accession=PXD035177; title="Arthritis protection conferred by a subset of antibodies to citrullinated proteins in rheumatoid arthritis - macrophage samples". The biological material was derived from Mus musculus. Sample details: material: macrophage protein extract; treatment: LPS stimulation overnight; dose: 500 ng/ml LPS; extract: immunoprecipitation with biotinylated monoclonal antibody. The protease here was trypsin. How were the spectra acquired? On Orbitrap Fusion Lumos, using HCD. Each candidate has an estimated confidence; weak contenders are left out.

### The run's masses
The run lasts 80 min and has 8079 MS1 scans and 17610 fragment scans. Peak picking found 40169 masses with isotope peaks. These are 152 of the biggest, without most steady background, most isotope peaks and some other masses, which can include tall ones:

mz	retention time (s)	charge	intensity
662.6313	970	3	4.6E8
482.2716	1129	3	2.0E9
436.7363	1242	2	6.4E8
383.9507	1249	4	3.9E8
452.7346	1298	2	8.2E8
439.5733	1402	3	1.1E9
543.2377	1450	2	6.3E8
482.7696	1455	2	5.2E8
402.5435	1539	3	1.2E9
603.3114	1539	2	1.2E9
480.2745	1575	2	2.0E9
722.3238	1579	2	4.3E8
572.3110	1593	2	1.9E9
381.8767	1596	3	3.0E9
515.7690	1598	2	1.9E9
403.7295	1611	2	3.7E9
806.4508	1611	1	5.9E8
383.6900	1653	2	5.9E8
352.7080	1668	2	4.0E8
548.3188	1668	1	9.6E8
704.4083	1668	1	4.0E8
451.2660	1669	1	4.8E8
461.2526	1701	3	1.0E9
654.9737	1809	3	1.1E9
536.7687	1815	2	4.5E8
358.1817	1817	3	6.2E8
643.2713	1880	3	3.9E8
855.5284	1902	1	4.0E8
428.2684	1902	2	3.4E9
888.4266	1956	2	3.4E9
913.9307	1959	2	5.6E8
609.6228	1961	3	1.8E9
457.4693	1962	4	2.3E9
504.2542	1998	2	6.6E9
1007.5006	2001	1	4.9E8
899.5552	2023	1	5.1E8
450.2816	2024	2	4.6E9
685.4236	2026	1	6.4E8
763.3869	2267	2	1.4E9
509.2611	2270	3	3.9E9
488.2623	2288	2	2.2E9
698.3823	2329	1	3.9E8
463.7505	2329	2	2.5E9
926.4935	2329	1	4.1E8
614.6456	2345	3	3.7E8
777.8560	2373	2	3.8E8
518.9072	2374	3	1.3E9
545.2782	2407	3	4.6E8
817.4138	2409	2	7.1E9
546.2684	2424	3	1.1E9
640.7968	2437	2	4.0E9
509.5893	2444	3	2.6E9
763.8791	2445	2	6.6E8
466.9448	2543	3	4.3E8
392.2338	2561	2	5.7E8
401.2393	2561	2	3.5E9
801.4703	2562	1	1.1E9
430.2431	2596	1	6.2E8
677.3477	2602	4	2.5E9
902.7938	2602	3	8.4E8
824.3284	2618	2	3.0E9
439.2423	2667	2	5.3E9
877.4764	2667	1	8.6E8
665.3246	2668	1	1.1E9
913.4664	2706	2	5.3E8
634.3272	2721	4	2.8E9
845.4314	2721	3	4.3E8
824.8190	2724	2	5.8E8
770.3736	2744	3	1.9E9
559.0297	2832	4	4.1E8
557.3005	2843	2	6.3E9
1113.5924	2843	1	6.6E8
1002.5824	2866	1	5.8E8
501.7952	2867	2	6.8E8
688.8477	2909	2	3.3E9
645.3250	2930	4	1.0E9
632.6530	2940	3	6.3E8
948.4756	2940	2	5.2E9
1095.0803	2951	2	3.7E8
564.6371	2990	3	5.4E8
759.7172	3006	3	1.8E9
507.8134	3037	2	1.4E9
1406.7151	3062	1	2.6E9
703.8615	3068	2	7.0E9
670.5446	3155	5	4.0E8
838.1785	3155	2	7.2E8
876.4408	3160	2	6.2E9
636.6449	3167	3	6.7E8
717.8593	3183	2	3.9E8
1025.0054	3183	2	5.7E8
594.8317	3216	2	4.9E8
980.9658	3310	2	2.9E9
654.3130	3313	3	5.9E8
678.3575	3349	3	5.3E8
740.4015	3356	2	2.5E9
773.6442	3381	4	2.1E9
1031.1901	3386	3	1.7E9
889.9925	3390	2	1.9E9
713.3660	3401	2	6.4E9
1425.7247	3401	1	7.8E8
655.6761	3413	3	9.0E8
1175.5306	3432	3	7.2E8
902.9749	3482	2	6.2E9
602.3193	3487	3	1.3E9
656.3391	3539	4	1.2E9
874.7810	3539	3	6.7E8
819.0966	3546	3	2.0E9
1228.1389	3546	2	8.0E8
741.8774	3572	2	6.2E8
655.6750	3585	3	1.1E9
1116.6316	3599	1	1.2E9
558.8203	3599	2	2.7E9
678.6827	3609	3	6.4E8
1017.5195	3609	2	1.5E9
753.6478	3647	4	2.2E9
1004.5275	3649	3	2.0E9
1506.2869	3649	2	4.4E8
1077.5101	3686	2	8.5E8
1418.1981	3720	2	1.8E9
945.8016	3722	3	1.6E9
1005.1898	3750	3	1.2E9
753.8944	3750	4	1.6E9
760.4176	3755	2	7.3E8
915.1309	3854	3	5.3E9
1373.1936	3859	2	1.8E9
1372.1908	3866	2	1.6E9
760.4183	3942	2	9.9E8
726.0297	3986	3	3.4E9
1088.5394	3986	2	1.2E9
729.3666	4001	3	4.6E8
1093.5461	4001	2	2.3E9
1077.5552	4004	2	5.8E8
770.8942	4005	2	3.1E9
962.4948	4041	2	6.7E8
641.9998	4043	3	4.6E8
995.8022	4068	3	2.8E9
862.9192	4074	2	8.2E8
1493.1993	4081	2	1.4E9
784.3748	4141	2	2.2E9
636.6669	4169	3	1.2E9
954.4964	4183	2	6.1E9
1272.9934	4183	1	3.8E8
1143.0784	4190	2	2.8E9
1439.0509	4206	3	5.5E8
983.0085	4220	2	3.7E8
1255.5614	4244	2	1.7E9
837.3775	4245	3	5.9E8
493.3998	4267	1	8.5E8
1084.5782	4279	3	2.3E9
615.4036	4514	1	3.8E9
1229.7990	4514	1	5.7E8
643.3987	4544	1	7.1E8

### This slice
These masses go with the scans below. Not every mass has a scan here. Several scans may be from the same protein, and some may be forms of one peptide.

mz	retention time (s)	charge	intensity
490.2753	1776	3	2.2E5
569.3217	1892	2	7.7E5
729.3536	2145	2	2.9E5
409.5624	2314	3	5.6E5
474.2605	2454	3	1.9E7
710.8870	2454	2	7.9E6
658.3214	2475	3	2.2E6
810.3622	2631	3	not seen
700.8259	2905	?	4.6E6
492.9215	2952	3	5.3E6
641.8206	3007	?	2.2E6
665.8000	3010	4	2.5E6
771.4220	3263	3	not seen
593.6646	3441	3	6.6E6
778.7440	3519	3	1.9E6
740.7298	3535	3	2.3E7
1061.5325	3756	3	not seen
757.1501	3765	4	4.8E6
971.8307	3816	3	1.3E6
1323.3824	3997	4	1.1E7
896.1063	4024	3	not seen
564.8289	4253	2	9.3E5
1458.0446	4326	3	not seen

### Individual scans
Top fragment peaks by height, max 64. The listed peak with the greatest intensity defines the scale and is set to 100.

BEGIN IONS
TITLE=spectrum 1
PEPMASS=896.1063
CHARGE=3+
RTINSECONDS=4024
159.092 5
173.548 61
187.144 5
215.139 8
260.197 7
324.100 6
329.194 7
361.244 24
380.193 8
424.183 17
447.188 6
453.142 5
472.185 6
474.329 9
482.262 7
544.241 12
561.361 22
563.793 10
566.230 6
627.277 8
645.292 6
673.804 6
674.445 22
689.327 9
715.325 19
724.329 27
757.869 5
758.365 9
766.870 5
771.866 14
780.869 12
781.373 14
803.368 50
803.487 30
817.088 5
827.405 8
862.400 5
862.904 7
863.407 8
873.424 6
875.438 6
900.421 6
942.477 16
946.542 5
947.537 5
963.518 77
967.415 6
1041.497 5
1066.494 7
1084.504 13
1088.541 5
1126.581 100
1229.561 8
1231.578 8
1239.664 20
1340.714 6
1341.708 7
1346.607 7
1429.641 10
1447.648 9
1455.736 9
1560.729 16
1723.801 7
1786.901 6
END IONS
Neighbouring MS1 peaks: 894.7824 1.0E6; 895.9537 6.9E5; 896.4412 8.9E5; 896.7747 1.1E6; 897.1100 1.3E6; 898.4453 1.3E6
Identified fragments: 260.20 y2 +LK | 361.24 y3 +T | 474.33 y4 +I | 561.36 y5 +S | 674.45 y6 +I | 803.49 y7 +E | 963.52 y8 +C[+57.0215] | 482.26 y8++ | 1126.58 y9 +Y | 563.79 y9++ | 1239.66 y10 +L | 1340.71 y11 +T | 1455.74 y12 +D | 1786.90 y15 +PSF | 942.48 y16++ +P | 380.19 b3 +LEH | 689.33 b6 +PPD | 803.37 b7 +N | 900.42 b8 +P | 1084.50 b10 +PS | 1231.58 b11 +F | 1346.61 b12 +D | 673.80 b12++ | 1447.65 b13 +T | 724.33 b13++ | 1560.73 b14 +L | 780.87 b14++ | 1723.80 b15 +Y | 862.40 b15++ | 1066.49 b10-H2O | 1429.64 b13-H2O | 715.33 b13-H2O++ | 771.87 b14-H2O++ | 215.14 a2 | 324.10 int. YC[+57.0215] | 424.18 int. PPDN | 447.19 int. PSFD | 453.14 int. YC[+57.0215]E | 544.24 int. PPSFD | 566.23 int. LYC[+57.0215]E | 645.29 int. PPSFDT | 781.37 b14++ isotope | 862.90 b15++ isotope | 863.41 b15++ 2nd isotope | 1341.71 y11 isotope
Best hit: LEHPPDNPPSFDTLYC[+57.0215]EISITLK
Confidence: 0.99
Protein: Cis-aconitate decarboxylase (Acod1, P54987)

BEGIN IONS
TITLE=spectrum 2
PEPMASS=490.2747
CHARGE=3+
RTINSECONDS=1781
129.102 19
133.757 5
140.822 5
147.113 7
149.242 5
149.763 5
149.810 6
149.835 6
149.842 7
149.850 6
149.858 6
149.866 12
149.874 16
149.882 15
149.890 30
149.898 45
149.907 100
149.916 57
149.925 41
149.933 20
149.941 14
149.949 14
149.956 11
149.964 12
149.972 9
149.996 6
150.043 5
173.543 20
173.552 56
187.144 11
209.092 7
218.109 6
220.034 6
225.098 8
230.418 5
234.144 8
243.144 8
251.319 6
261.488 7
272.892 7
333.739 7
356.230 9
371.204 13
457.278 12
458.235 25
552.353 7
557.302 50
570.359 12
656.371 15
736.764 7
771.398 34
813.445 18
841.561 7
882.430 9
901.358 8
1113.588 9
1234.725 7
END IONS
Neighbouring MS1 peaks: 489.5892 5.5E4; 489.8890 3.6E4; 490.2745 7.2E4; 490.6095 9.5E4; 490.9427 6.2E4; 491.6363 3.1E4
Identified fragments: 147.11 y1 +K | 234.14 y2 +S | 371.20 y3 +H | 458.24 y4 +S | 557.30 y5 +V | 656.37 y6 +V | 771.40 y7 +D | 1113.59 y10 +TLQ | 243.14 b2 +NK | 356.23 b3 +I | 457.28 b4 +T | 570.36 b5 +L | 813.45 b7 +QD | 129.10 y1-H2O | 882.43 y8-NH3 | 552.35 b5-H2O
Best hit: NKITLQDVVSHSK
Confidence: 0.99
Protein: Ras GTPase-activating-like protein IQGAP1 (Iqgap1, Q9JKF1)

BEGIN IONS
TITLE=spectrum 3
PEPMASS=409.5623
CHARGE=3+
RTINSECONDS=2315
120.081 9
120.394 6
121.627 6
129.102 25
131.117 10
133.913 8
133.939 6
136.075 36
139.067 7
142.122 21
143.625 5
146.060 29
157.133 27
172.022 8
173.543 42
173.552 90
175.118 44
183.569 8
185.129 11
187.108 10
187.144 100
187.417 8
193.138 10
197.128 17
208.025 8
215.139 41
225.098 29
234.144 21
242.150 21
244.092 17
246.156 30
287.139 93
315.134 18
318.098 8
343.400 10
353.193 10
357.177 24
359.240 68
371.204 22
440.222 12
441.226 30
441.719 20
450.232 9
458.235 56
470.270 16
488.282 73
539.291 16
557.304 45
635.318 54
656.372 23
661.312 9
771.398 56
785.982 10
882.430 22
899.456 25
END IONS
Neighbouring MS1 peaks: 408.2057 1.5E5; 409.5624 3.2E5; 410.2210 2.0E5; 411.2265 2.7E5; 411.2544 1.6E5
Compared with scan 2, this peptide measures about 242.14 Da lighter. The peaks in common include scan 2's y2, y3, y4, y5, y6 and y7. Moved by the same mass: scan 2's b4 to 215.14 (b2 here).
Identified fragments: 234.14 y2 +SK | 371.20 y3 +H | 458.24 y4 +S | 557.30 y5 +V | 656.37 y6 +V | 771.40 y7 +D | 899.46 y8 +Q | 450.23 y8++ | 215.14 b2 +IT | 129.10 y1-H2O | 353.19 y3-H2O | 440.22 y4-H2O | 539.29 y5-H2O | 882.43 y8-NH3 | 441.23 y8-H2O++ | 441.72 y8-NH3++ | 197.13 b2-H2O | 187.14 a2 | 357.18 int. LQD
Best hit: ITLQDVVSHSK
Confidence: 0.99
Protein: Ras GTPase-activating-like protein IQGAP1 (Iqgap1, Q9JKF1)

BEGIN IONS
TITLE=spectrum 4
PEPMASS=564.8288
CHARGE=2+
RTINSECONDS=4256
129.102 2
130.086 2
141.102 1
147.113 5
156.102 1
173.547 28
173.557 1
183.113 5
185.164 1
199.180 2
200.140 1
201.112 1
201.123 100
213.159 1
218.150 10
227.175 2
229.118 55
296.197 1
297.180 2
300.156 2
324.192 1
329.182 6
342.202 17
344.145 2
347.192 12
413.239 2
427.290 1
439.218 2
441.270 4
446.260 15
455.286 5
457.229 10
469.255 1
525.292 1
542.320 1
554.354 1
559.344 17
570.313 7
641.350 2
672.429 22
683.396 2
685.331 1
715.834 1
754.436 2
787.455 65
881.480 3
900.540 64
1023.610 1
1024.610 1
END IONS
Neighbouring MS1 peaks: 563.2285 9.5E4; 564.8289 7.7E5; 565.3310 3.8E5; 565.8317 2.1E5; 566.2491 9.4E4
Identified fragments: 147.11 y1 +K | 218.15 y2 +A | 347.19 y3 +E | 446.26 y4 +V | 559.34 y5 +L | 672.43 y6 +L | 787.46 y7 +D | 900.54 y8 +L | 229.12 b2 +DL | 342.20 b3 +L | 457.23 b4 +D | 570.31 b5 +L | 683.40 b6 +L | 129.10 y1-H2O | 130.09 y1-NH3 | 200.14 y2-H2O | 329.18 y3-H2O | 542.32 y5-NH3 | 324.19 b3-H2O | 439.22 b4-H2O | 201.12 a2 | 185.16 int. LV-CO | 199.18 int. LL-CO | 213.16 int. LV | 227.18 int. LL | 300.16 int. VEA | 413.24 int. LVEA | 441.27 int. DLLV | 455.29 int. LLDL
Best hit: DLLDLLVEAK
Confidence: 0.99
Protein: ATP-dependent RNA helicase DDX3X (Ddx3x, Q62167) (or a close relative)

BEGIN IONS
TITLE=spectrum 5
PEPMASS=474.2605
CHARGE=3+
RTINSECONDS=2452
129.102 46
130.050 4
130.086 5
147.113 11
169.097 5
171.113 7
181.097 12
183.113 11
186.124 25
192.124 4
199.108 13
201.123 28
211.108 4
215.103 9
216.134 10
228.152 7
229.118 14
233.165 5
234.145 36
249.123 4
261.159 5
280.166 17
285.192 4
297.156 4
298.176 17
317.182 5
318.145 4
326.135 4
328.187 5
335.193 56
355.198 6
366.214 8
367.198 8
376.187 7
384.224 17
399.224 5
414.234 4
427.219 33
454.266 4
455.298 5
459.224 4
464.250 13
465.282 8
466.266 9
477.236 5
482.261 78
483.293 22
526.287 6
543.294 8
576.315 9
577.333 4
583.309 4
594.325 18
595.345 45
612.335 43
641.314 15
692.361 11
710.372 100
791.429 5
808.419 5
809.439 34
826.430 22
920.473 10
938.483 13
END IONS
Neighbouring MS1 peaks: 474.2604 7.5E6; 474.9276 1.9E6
Identified fragments: 147.11 y1 +K | 234.15 y2 +S | 710.37 y6 | 809.44 y7 +V | 938.48 y8 +E | 355.20 b3 +KEP | 483.29 b4 +K | 612.34 b5 +E | 594.33 b10++ | 129.10 y1-H2O | 130.09 y1-NH3 | 216.13 y2-H2O | 692.36 y6-H2O | 791.43 y7-H2O | 920.47 y8-H2O | 169.10 b3-H2O++ | 465.28 b4-H2O | 466.27 b4-NH3 | 455.30 a4 | 376.19 int. FLD | 454.27 int. PKEV | 477.24 int. EVTF
Best hit: KEPKEVTFLDSK
Confidence: 0.99
Protein: Inverted formin-2 (Inf2, Q0GNC1)

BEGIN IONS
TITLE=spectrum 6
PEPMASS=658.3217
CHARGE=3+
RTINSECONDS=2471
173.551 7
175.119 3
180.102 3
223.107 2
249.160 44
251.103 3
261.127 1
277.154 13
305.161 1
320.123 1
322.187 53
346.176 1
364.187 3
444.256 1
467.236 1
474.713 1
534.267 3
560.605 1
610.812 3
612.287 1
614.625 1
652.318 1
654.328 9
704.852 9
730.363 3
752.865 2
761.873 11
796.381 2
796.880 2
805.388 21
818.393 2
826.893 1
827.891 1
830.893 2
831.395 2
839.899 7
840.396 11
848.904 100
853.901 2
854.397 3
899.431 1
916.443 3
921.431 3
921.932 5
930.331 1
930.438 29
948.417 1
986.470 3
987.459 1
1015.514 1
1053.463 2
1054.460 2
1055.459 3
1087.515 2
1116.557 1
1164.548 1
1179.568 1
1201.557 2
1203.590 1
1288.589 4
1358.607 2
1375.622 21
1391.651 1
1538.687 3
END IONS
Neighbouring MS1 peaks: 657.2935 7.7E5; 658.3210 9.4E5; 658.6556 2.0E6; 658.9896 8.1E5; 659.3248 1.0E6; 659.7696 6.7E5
Identified fragments: 175.12 y1 +R | 322.19 y2 +F | 534.27 y4 +PD | 467.24 y7++ +WGR | 610.81 y10++ +STV | 654.33 y11++ +S | 704.85 y12++ +T | 761.87 y13++ +N | 805.39 y14++ +S | 848.90 y15++ +S | 930.44 y16++ +Y | 277.15 b2 +IY | 364.19 b3 +S | 305.16 y2-NH3 | 730.36 y6-NH3 | 916.44 y7-NH3 | 1015.51 y8-NH3 | 1116.56 y9-NH3 | 1203.59 y10-NH3 | 752.87 y13-H2O++ | 796.38 y14-H2O++ | 796.88 y14-NH3++ | 839.90 y15-H2O++ | 840.40 y15-NH3++ | 921.43 y16-H2O++ | 346.18 b3-H2O | 249.16 a2 | 652.32 precursor-H2O+++ | 223.11 int. YS-CO | 251.10 int. YS | 921.93 y16-H2O++ isotope
Best hit: IYSSNTSSTVWGRPDFR
Confidence: 0.99
Protein: Cis-aconitate decarboxylase (Acod1, P54987)

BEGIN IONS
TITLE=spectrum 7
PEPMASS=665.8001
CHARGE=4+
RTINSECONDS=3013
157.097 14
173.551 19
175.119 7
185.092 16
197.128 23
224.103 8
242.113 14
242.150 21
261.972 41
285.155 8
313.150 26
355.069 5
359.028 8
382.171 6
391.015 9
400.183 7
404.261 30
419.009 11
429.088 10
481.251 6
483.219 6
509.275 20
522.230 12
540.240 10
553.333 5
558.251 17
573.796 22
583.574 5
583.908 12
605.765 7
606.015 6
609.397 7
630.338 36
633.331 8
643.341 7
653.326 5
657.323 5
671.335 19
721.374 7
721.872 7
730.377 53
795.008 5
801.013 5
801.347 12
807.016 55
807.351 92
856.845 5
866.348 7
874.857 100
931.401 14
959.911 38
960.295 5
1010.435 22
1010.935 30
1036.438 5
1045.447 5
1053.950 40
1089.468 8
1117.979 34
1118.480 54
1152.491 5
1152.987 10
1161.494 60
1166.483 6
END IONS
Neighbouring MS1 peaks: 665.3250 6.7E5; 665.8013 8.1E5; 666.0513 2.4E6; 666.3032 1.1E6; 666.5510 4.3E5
Identified fragments: 175.12 y1 +R | 959.91 b20++ | 1045.45 b23++ +GGG | 1036.44 b23-H2O++
Best hit: QSSGASSSSFSSSRASSSRSGGGGHGGSR at M+1
Confidence: 0.30
Alternatives: anything else (confidence 0.70)
Protein: ATP-dependent RNA helicase DDX3X (Ddx3x, Q62167), if the peptide is right

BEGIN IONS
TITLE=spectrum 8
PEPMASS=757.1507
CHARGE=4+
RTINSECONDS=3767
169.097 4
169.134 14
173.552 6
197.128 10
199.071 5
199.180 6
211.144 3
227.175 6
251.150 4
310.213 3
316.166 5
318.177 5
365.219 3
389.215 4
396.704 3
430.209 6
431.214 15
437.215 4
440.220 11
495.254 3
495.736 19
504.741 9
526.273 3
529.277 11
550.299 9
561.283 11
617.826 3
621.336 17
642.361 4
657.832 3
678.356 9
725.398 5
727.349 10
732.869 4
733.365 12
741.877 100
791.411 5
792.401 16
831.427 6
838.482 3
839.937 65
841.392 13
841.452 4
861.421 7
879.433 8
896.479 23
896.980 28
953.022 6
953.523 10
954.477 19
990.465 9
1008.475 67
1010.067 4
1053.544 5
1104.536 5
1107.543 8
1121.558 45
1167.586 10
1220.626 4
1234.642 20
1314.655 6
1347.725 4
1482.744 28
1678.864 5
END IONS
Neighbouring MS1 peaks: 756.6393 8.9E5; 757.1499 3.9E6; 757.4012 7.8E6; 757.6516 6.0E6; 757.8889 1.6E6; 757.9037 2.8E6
Identified fragments: 318.18 y3 +GNK | 389.22 y4 +A | 526.27 y5 +H | 727.35 y8 +GGS | 841.39 y9 +N | 954.48 y10 +I | 1053.54 y11 +V | 1167.59 y12 +N | 1314.66 y13 +F | 657.83 y13++ | 1482.74 y15 +PA | 741.88 y15++ | 791.41 y16++ +V | 1678.86 y17 +P | 839.94 y17++ | 896.48 y18++ +L | 953.02 y19++ +I | 251.15 b2 +HI | 1008.48 b10 | 504.74 b10++ | 1121.56 b11 +L | 561.28 b11++ | 1234.64 b12 +I | 617.83 b12++ | 1347.73 b13 +L | 732.87 y15-H2O++ | 733.37 y15-NH3++ | 831.43 y17-NH3++ | 990.47 b10-H2O | 495.74 b10-H2O++ | 1104.54 b11-NH3 | 169.10 int. PA | 169.13 int. PV-CO | 197.13 int. PV | 199.18 int. LI-CO | 211.14 int. LP | 227.18 int. LI | 310.21 int. LPV | 316.17 int. PAF | 365.22 int. PVPA | 430.21 int. PAFN | 529.28 int. PAFNV | 642.36 int. PAFNVI | 896.98 y18++ isotope | 953.52 y19++ isotope
Best hit: HIAQLAGN[+0.9840]SDLILPVPAFNVINGGSHAGNK
Confidence: 0.70
Alternatives: HIAQ[+0.9840]LAGNSDLILPVPAFNVINGGSHAGNK (confidence 0.25)
Protein: Gamma-enolase (Eno2, P17183)

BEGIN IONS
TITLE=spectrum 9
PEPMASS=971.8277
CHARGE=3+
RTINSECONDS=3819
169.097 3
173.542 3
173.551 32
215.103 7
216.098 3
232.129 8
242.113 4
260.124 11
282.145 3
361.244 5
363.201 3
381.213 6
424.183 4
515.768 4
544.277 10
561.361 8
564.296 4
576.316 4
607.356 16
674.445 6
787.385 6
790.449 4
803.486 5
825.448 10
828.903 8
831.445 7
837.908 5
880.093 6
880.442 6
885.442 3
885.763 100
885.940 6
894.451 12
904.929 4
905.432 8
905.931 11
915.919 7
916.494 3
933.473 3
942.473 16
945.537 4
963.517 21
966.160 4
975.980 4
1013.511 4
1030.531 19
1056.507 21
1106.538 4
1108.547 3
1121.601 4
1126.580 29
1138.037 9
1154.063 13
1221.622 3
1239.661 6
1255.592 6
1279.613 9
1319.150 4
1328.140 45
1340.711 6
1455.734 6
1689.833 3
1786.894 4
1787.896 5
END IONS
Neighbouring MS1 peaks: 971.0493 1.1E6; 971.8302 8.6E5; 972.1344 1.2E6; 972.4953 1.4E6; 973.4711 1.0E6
Relative to scan 1, the neutral mass is about 227.16 Da heavier. Recurring here: scan 1's y7, y8, y9, y10, y11, y12, y15 and y16++. Shifted by that mass, divided by the ion's charge: that scan's b3 to 607.36 (b5 here), b6 to 916.49 (b8 here), b7 to 1030.53 (b9 here), b12++ to 787.39 (b14++ here), b13++ to 837.91 (b15++ here).
Identified fragments: 361.24 y3 +TLK | 561.36 y5 +SI | 674.45 y6 +I | 803.49 y7 +E | 963.52 y8 +C[+57.0215] | 1126.58 y9 +Y | 1239.66 y10 +L | 1340.71 y11 +T | 1455.73 y12 +D | 1689.83 y14 +SF | 1786.89 y15 +P | 942.47 y16++ +P | 1154.06 y20++ | 607.36 b5 | 916.49 b8 +PPD | 1030.53 b9 +N | 515.77 b9++ | 564.30 b10++ +P | 787.39 b14++ | 837.91 b15++ +T | 1787.90 b16 +L | 894.45 b16++ | 975.98 b17++ +Y | 933.47 y16-H2O++ | 1013.51 b9-NH3 | 828.90 b15-H2O++ | 885.44 b16-H2O++ | 885.94 b16-NH3++ | 966.16 precursor-NH3+++ | 282.15 int. PPS | 424.18 int. PPDN
Best hit: VKLEHPPDNPPSFDTLYC[+57.0215]EISITLK
Confidence: 0.99
Protein: Cis-aconitate decarboxylase (Acod1, P54987)

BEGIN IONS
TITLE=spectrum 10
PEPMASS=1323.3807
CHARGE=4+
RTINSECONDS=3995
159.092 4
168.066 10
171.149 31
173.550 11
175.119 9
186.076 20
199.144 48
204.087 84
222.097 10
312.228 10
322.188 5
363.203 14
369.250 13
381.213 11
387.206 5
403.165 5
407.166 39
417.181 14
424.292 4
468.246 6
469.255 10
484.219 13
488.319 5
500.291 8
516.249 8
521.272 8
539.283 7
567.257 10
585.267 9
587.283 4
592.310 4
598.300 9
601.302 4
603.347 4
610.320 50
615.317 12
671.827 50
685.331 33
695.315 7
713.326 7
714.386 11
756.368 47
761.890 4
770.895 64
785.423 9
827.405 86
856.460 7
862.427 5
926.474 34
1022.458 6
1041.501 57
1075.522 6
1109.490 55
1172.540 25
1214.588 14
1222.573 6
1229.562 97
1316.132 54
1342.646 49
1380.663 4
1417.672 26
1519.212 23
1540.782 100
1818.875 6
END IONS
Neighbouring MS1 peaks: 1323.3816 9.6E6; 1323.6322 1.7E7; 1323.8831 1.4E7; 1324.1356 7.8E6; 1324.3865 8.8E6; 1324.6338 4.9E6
Identified fragments: nothing assigned
Best hit: not identified

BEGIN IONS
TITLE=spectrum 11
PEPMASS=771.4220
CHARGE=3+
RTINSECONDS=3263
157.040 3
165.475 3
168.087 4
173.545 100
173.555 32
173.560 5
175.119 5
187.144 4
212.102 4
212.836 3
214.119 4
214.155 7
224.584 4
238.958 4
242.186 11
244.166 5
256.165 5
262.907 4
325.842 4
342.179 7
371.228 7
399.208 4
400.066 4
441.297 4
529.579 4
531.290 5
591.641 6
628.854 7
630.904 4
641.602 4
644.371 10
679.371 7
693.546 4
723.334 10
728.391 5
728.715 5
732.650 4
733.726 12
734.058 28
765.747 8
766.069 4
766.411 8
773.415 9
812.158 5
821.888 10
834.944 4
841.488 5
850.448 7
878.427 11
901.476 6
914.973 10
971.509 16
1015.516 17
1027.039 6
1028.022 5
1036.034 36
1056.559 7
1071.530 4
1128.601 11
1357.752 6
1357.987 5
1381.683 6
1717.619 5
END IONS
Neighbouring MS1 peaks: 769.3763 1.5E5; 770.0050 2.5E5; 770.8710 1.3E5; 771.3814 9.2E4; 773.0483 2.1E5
Identified fragments: 175.12 y1 +R | 531.29 y4 +ENL | 644.37 y5 +L | 773.42 y6 +E | 901.48 y7 +Q | 1015.52 y8 +N | 1128.60 y9 +L | 628.85 y10++ +K | 1357.75 y11 +T | 679.37 y11++ | 850.45 y14++ +NEV | 914.97 y15++ +E | 971.51 y16++ +L | 1036.03 y17++ +E | 733.73 y18+++ +K | 242.19 b2 +IK | 371.23 b3 +E | 1056.56 b9 | 834.94 b14++ | 1027.04 y17-H2O++ | 765.75 precursor-NH3+++ | 734.06 y18+++ isotope
Best hit: IKELENEVTKLNQELENLR
Confidence: 0.99
Protein: Bone marrow stromal antigen 2 (Bst2, Q8R2Q8)

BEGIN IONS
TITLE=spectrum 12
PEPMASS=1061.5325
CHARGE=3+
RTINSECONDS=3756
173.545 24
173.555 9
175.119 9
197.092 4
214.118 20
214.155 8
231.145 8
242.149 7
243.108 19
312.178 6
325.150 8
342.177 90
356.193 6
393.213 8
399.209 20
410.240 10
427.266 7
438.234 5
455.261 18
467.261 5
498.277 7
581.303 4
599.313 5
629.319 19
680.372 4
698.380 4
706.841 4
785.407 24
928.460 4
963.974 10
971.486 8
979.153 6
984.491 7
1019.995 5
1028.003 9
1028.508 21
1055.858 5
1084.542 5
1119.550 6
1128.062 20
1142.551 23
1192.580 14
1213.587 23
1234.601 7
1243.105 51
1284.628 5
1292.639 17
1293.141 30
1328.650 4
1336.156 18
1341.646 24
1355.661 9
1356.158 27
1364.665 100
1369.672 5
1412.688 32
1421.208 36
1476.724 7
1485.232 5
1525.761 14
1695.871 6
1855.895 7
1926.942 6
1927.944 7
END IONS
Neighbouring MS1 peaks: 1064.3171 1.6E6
Identified fragments: 175.12 y1 +R | 312.18 y2 +H | 399.21 y3 +S | 498.28 y4 +V | 629.32 y5 +M | 785.41 y7 +GV | 971.49 y8 +W | 1028.51 y9 +G | 1142.55 y10 +N | 1128.06 y20++ | 1192.58 y21++ +E | 1243.11 y22++ +T | 1292.64 y23++ +V | 1336.16 y24++ +S | 1364.67 y25++ +G | 1421.21 y26++ +I | 1485.23 y27++ +Q | 214.12 b2 +VN | 342.18 b3 +Q | 455.26 b4 +I | 599.31 b6 +GS | 698.38 b7 +V | 1119.55 y20-NH3++ | 1234.60 y22-NH3++ | 1355.66 y25-H2O++ | 1356.16 y25-NH3++ | 1412.69 y26-NH3++ | 1476.72 y27-NH3++ | 197.09 b2-NH3 | 325.15 b3-NH3 | 438.23 b4-NH3 | 581.30 b6-H2O | 680.37 b7-H2O | 1695.87 b16-NH3 | 427.27 a4 | 1055.86 precursor-NH3+++ | 214.16 int. QI-CO | 242.15 int. QI | 243.11 int. NQ | 356.19 int. NQI | 1293.14 y23++ isotope
Best hit: VNQIGSVTEAIQAC[+57.0215]KLAQENGWGVMVSHR
Confidence: 0.99
Protein: Gamma-enolase (Eno2, P17183)

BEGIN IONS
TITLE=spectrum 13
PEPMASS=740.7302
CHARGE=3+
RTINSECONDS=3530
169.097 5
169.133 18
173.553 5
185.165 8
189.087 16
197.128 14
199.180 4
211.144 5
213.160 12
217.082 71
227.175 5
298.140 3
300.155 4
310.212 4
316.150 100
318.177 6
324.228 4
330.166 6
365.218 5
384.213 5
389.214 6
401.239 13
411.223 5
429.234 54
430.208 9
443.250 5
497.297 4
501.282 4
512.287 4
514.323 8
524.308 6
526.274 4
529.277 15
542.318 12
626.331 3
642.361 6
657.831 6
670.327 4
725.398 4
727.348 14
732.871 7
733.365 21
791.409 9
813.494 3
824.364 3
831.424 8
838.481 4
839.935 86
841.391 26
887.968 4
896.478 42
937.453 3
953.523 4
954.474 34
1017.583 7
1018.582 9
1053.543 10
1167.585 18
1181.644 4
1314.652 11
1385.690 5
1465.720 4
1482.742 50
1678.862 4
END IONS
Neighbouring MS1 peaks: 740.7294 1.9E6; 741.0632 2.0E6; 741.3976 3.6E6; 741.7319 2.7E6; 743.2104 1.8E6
Identified fragments: 318.18 y3 +GNK | 389.21 y4 +A | 526.27 y5 +H | 670.33 y7 +GS | 727.35 y8 +G | 841.39 y9 +N | 954.47 y10 +I | 1053.54 y11 +V | 1167.59 y12 +N | 1314.65 y13 +F | 657.83 y13++ | 1385.69 y14 +A | 1482.74 y15 +P | 791.41 y16++ +V | 1678.86 y17 +P | 839.94 y17++ | 896.48 y18++ +L | 316.15 b3 +SDL | 429.23 b4 +I | 542.32 b5 +L | 824.36 y9-NH3 | 937.45 y10-NH3 | 1465.72 y15-NH3 | 732.87 y15-H2O++ | 733.37 y15-NH3++ | 831.42 y17-NH3++ | 887.97 y18-NH3++ | 298.14 b3-H2O | 411.22 b4-H2O | 524.31 b5-H2O | 401.24 a4 | 514.32 a5 | 169.10 int. PA | 169.13 int. PV-CO | 185.17 int. VI-CO | 197.13 int. PV | 199.18 int. LI-CO | 211.14 int. LP | 213.16 int. VI | 227.18 int. LI | 310.21 int. LPV | 324.23 int. ILP | 365.22 int. PVPA | 430.21 int. PAFN | 512.29 int. PVPAF | 529.28 int. PAFNV | 626.33 int. PVPAFN | 642.36 int. PAFNVI
Best hit: SDLILPVPAFNVINGGSHAGNK
Confidence: 0.99
Protein: Gamma-enolase (Eno2, P17183)

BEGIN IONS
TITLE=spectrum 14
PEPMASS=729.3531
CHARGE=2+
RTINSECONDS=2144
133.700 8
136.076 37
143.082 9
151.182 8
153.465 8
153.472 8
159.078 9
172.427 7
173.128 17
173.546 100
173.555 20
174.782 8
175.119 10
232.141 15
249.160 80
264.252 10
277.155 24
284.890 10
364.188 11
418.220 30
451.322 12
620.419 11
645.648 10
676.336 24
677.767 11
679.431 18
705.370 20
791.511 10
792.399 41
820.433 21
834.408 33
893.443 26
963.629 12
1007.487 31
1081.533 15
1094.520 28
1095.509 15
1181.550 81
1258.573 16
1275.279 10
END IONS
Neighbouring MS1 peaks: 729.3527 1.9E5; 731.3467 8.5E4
Against scan 6, the neutral mass is about 515.25 Da lighter. Recurring here: that scan's b2, b3 and y1.
Identified fragments: 175.12 y1 +R | 232.14 y2 +G | 418.22 y3 +W | 705.37 y6 +STV | 792.40 y7 +S | 893.44 y8 +T | 1007.49 y9 +N | 1094.52 y10 +S | 1181.55 y11 +S | 277.16 b2 +IY | 364.19 b3 +S | 249.16 a2 | 136.08 Imm-Y
Best hit: IYSSNTSSTVWGR
Confidence: 0.99
Protein: Cis-aconitate decarboxylase (Acod1, P54987)

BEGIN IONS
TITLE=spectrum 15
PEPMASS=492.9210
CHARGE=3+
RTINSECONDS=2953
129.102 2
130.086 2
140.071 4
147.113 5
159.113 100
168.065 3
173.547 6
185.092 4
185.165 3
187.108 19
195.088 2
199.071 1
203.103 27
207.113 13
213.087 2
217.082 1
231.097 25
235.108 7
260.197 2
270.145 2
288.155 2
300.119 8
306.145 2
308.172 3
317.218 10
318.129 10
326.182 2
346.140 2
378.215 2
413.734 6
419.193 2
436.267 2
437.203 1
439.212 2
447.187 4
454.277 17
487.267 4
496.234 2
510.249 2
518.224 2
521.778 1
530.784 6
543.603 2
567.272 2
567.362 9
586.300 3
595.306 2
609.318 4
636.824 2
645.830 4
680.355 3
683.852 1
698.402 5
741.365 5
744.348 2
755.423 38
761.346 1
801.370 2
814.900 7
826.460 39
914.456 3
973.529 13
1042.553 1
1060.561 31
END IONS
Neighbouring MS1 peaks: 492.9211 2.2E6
Identified fragments: 147.11 y1 +K | 260.20 y2 +L | 317.22 y3 +G | 159.11 y3++ | 454.28 y4 +H | 567.36 y5 +I | 698.40 y6 +M | 755.42 y7 +G | 378.22 y7++ | 826.46 y8 +A | 413.73 y8++ | 973.53 y9 +F | 487.27 y9++ | 1060.56 y10 +S | 530.78 y10++ | 595.31 y11++ +E | 645.83 y12++ +T | 187.11 b2 +SV | 288.16 b3 +T | 129.10 y1-H2O | 130.09 y1-NH3 | 436.27 y4-H2O | 1042.55 y10-H2O | 521.78 y10-H2O++ | 586.30 y11-H2O++ | 636.82 y12-H2O++ | 270.15 b3-H2O | 761.35 b8-H2O | 195.09 int. HG | 199.07 int. ES-H2O | 203.10 int. TE-CO | 207.11 int. SF-CO | 213.09 int. TE-H2O | 217.08 int. ES | 231.10 int. TE | 235.11 int. SF | 300.12 int. TES-H2O | 306.15 int. SFA | 308.17 int. IHG | 318.13 int. TES | 439.21 int. GMIH
Best hit: SVTESFAGMIHGLK
Confidence: 0.99
Protein: Cis-aconitate decarboxylase (Acod1, P54987)

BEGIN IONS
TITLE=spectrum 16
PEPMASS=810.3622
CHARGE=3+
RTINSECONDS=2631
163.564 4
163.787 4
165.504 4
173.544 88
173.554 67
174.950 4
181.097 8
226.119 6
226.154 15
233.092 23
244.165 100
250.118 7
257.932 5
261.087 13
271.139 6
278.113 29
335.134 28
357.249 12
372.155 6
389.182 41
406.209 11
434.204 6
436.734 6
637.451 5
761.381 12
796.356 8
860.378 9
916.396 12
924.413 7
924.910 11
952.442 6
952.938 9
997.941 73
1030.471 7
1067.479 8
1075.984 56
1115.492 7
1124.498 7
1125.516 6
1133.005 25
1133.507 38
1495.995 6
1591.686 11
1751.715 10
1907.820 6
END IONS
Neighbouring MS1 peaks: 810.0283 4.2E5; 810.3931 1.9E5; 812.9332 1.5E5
Identified fragments: nothing assigned
Best hit: no reliable match

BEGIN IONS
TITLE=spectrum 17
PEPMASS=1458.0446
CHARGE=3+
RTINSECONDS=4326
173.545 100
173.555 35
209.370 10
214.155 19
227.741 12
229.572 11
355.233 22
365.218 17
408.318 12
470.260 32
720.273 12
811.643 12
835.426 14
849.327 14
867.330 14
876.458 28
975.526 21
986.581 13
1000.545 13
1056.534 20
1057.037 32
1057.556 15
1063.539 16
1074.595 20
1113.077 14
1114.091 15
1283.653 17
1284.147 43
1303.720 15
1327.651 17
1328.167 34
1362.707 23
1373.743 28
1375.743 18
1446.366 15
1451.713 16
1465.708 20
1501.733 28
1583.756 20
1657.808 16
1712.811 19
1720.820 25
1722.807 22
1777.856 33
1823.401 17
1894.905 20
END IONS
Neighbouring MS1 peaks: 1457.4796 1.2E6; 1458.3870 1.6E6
Identified fragments: 365.22 y3 +AFK | 835.43 y7 | 1063.54 y9 +LD | 1362.71 y11 +WL | 1056.53 y18++ | 1113.08 y19++ +L | 1283.65 y22++ +PED | 1501.73 y26++ | 1720.82 y30++ | 1894.91 y34++ | 355.23 b3 +QIL | 470.26 b4 +D | 214.16 a2 | 1451.71 precursor-H2O+++ | 1057.04 y18++ isotope | 1284.15 y22++ isotope
Best hit: QILDLGSGFGAFYAN[+0.9840]YSPEDLPSLDSHIWLLDQQDVAFK at M+1
Confidence: 0.85
Alternatives: anything else (confidence 0.15)
Protein: Cis-aconitate decarboxylase (Acod1, P54987)

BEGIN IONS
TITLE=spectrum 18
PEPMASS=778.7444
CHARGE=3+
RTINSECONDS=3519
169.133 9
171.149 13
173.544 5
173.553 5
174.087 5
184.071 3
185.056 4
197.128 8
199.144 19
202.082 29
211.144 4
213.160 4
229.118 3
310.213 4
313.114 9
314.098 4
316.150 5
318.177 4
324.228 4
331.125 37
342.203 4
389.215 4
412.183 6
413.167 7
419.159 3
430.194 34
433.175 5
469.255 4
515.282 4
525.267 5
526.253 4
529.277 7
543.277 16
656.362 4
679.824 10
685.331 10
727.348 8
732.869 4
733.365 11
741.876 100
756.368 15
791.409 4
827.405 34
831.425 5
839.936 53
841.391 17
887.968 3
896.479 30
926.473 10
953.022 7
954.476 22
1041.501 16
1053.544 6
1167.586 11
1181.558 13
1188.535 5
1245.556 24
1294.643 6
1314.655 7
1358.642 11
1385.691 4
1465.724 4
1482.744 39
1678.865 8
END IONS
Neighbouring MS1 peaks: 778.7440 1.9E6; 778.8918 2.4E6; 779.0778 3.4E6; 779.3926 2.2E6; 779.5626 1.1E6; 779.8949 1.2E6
Compared with scan 13, this peptide measures about 114.04 Da heavier. Shared peaks include scan 13's y12, y13, y14, y15, y16++, y17, y17++ and y18++. Moved by the same mass: that scan's b3 to 430.19 (b4 here), b4 to 543.28 (b5 here), b5 to 656.36 (b6 here).
Identified fragments: 318.18 y3 +GNK | 389.22 y4 +A | 727.35 y8 | 841.39 y9 +N | 954.48 y10 +I | 1053.54 y11 +V | 1167.59 y12 +N | 1314.66 y13 +F | 1385.69 y14 +A | 1482.74 y15 +P | 741.88 y15++ | 791.41 y16++ +V | 1678.87 y17 +P | 839.94 y17++ | 896.48 y18++ +L | 953.02 y19++ +I | 202.08 b2 +NS | 430.19 b4 +DL | 543.28 b5 +I | 656.36 b6 +L | 1465.72 y15-NH3 | 732.87 y15-H2O++ | 733.37 y15-NH3++ | 831.43 y17-NH3++ | 887.97 y18-NH3++ | 184.07 b2-H2O | 185.06 b2-NH3 | 412.18 b4-H2O | 413.17 b4-NH3 | 525.27 b5-H2O | 526.25 b5-NH3 | 174.09 a2 | 515.28 a5 | 169.13 int. PV-CO | 197.13 int. PV | 211.14 int. LP | 213.16 int. VI | 229.12 int. DL | 310.21 int. LPV | 316.15 int. SDL | 324.23 int. ILP | 342.20 int. DLI | 529.28 int. PAFNV
Best hit: NSDLILPVPAFNVINGGSHAGNK
Confidence: 0.99
Protein: Gamma-enolase (Eno2, P17183)

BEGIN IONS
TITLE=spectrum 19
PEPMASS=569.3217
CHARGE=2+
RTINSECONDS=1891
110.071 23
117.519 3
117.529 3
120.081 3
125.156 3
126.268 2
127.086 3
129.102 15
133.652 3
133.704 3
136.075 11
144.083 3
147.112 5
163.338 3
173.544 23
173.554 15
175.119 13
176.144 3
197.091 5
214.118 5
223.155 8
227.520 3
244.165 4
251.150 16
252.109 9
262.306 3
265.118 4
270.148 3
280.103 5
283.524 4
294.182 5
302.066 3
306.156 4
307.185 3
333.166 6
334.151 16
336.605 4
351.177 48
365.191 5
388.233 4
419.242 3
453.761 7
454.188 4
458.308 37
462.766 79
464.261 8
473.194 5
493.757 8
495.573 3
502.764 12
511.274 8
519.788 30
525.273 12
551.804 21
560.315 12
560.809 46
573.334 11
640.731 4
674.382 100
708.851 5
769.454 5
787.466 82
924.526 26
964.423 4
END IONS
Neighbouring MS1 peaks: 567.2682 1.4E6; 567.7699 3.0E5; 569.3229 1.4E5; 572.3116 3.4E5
Identified fragments: 175.12 y1 +R | 458.31 y4 +GII | 573.33 y5 +D | 674.38 y6 +T | 787.47 y7 +L | 924.53 y8 +H | 462.77 y8++ | 519.79 y9++ +N | 214.12 b2 +VN | 351.18 b3 +H | 464.26 b4 +L | 769.45 y7-H2O | 453.76 y8-H2O++ | 511.27 y9-NH3++ | 197.09 b2-NH3 | 333.17 b3-H2O | 334.15 b3-NH3 | 560.32 precursor-H2O++ | 560.81 precursor-NH3++ | 223.16 int. HL-CO | 251.15 int. HL | 252.11 int. NH | 365.19 int. NHL | 110.07 Imm-H
Best hit: VNHLTDGIIR
Confidence: 0.99
Protein: Cis-aconitate decarboxylase (Acod1, P54987)

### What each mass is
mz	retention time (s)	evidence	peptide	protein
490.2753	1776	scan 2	NKITLQDVVSHSK	Iqgap1
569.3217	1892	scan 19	VNHLTDGIIR	Acod1
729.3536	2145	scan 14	IYSSNTSSTVWGR	Acod1
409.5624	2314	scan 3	ITLQDVVSHSK	Iqgap1
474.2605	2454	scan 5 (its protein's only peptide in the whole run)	KEPKEVTFLDSK	Inf2 (rests on one peptide)
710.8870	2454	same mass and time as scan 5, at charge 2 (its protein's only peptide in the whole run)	KEPKEVTFLDSK	Inf2 (rests on one peptide)
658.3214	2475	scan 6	IYSSNTSSTVWGRPDFR	Acod1
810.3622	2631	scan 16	not assigned	-
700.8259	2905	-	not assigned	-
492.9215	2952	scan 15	SVTESFAGMIHGLK	Acod1
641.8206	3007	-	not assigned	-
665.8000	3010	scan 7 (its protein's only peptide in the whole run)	QSSGASSSSFSSSRASSSRSGGGGHGGSR at M+1 (only a guess)	Ddx3x, if the peptide is right (rests on one peptide)
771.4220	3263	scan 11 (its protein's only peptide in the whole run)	IKELENEVTKLNQELENLR	Bst2 (rests on one peptide)
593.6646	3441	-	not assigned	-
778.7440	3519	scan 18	NSDLILPVPAFNVINGGSHAGNK	Eno2
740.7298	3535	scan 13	SDLILPVPAFNVINGGSHAGNK	Eno2
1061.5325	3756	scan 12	VNQIGSVTEAIQAC[+57.0215]KLAQENGWGVMVSHR	Eno2
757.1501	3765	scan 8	HIAQLAGN[+0.9840]SDLILPVPAFNVINGGSHAGNK (site uncertain)	Eno2
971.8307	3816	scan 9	VKLEHPPDNPPSFDTLYC[+57.0215]EISITLK	Acod1
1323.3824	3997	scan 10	not assigned	-
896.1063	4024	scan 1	LEHPPDNPPSFDTLYC[+57.0215]EISITLK	Acod1
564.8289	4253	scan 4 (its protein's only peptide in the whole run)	DLLDLLVEAK	Ddx3x (or a close relative) (rests on one peptide)
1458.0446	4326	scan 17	QILDLGSGFGAFYAN[+0.9840]YSPEDLPSLDSHIWLLDQQDVAFK at M+1	Acod1

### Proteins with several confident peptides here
- Scans 1, 6, 9, 14, 15, 17 and 19: 7 peptides of Cis-aconitate decarboxylase (Acod1, P54987). These scans cover residues 5-28, 59-75, 234-272 and 370-394 of its 488 residues.
- Scans 2 and 3: 2 peptides of Ras GTPase-activating-like protein IQGAP1 (Iqgap1, Q9JKF1). These scans cover residues 923-935 of its 1657 residues.
- Scans 8, 12, 13 and 18: 4 peptides of Gamma-enolase (Eno2, P17183). These scans cover residues 133-162 and 344-372 of its 434 residues.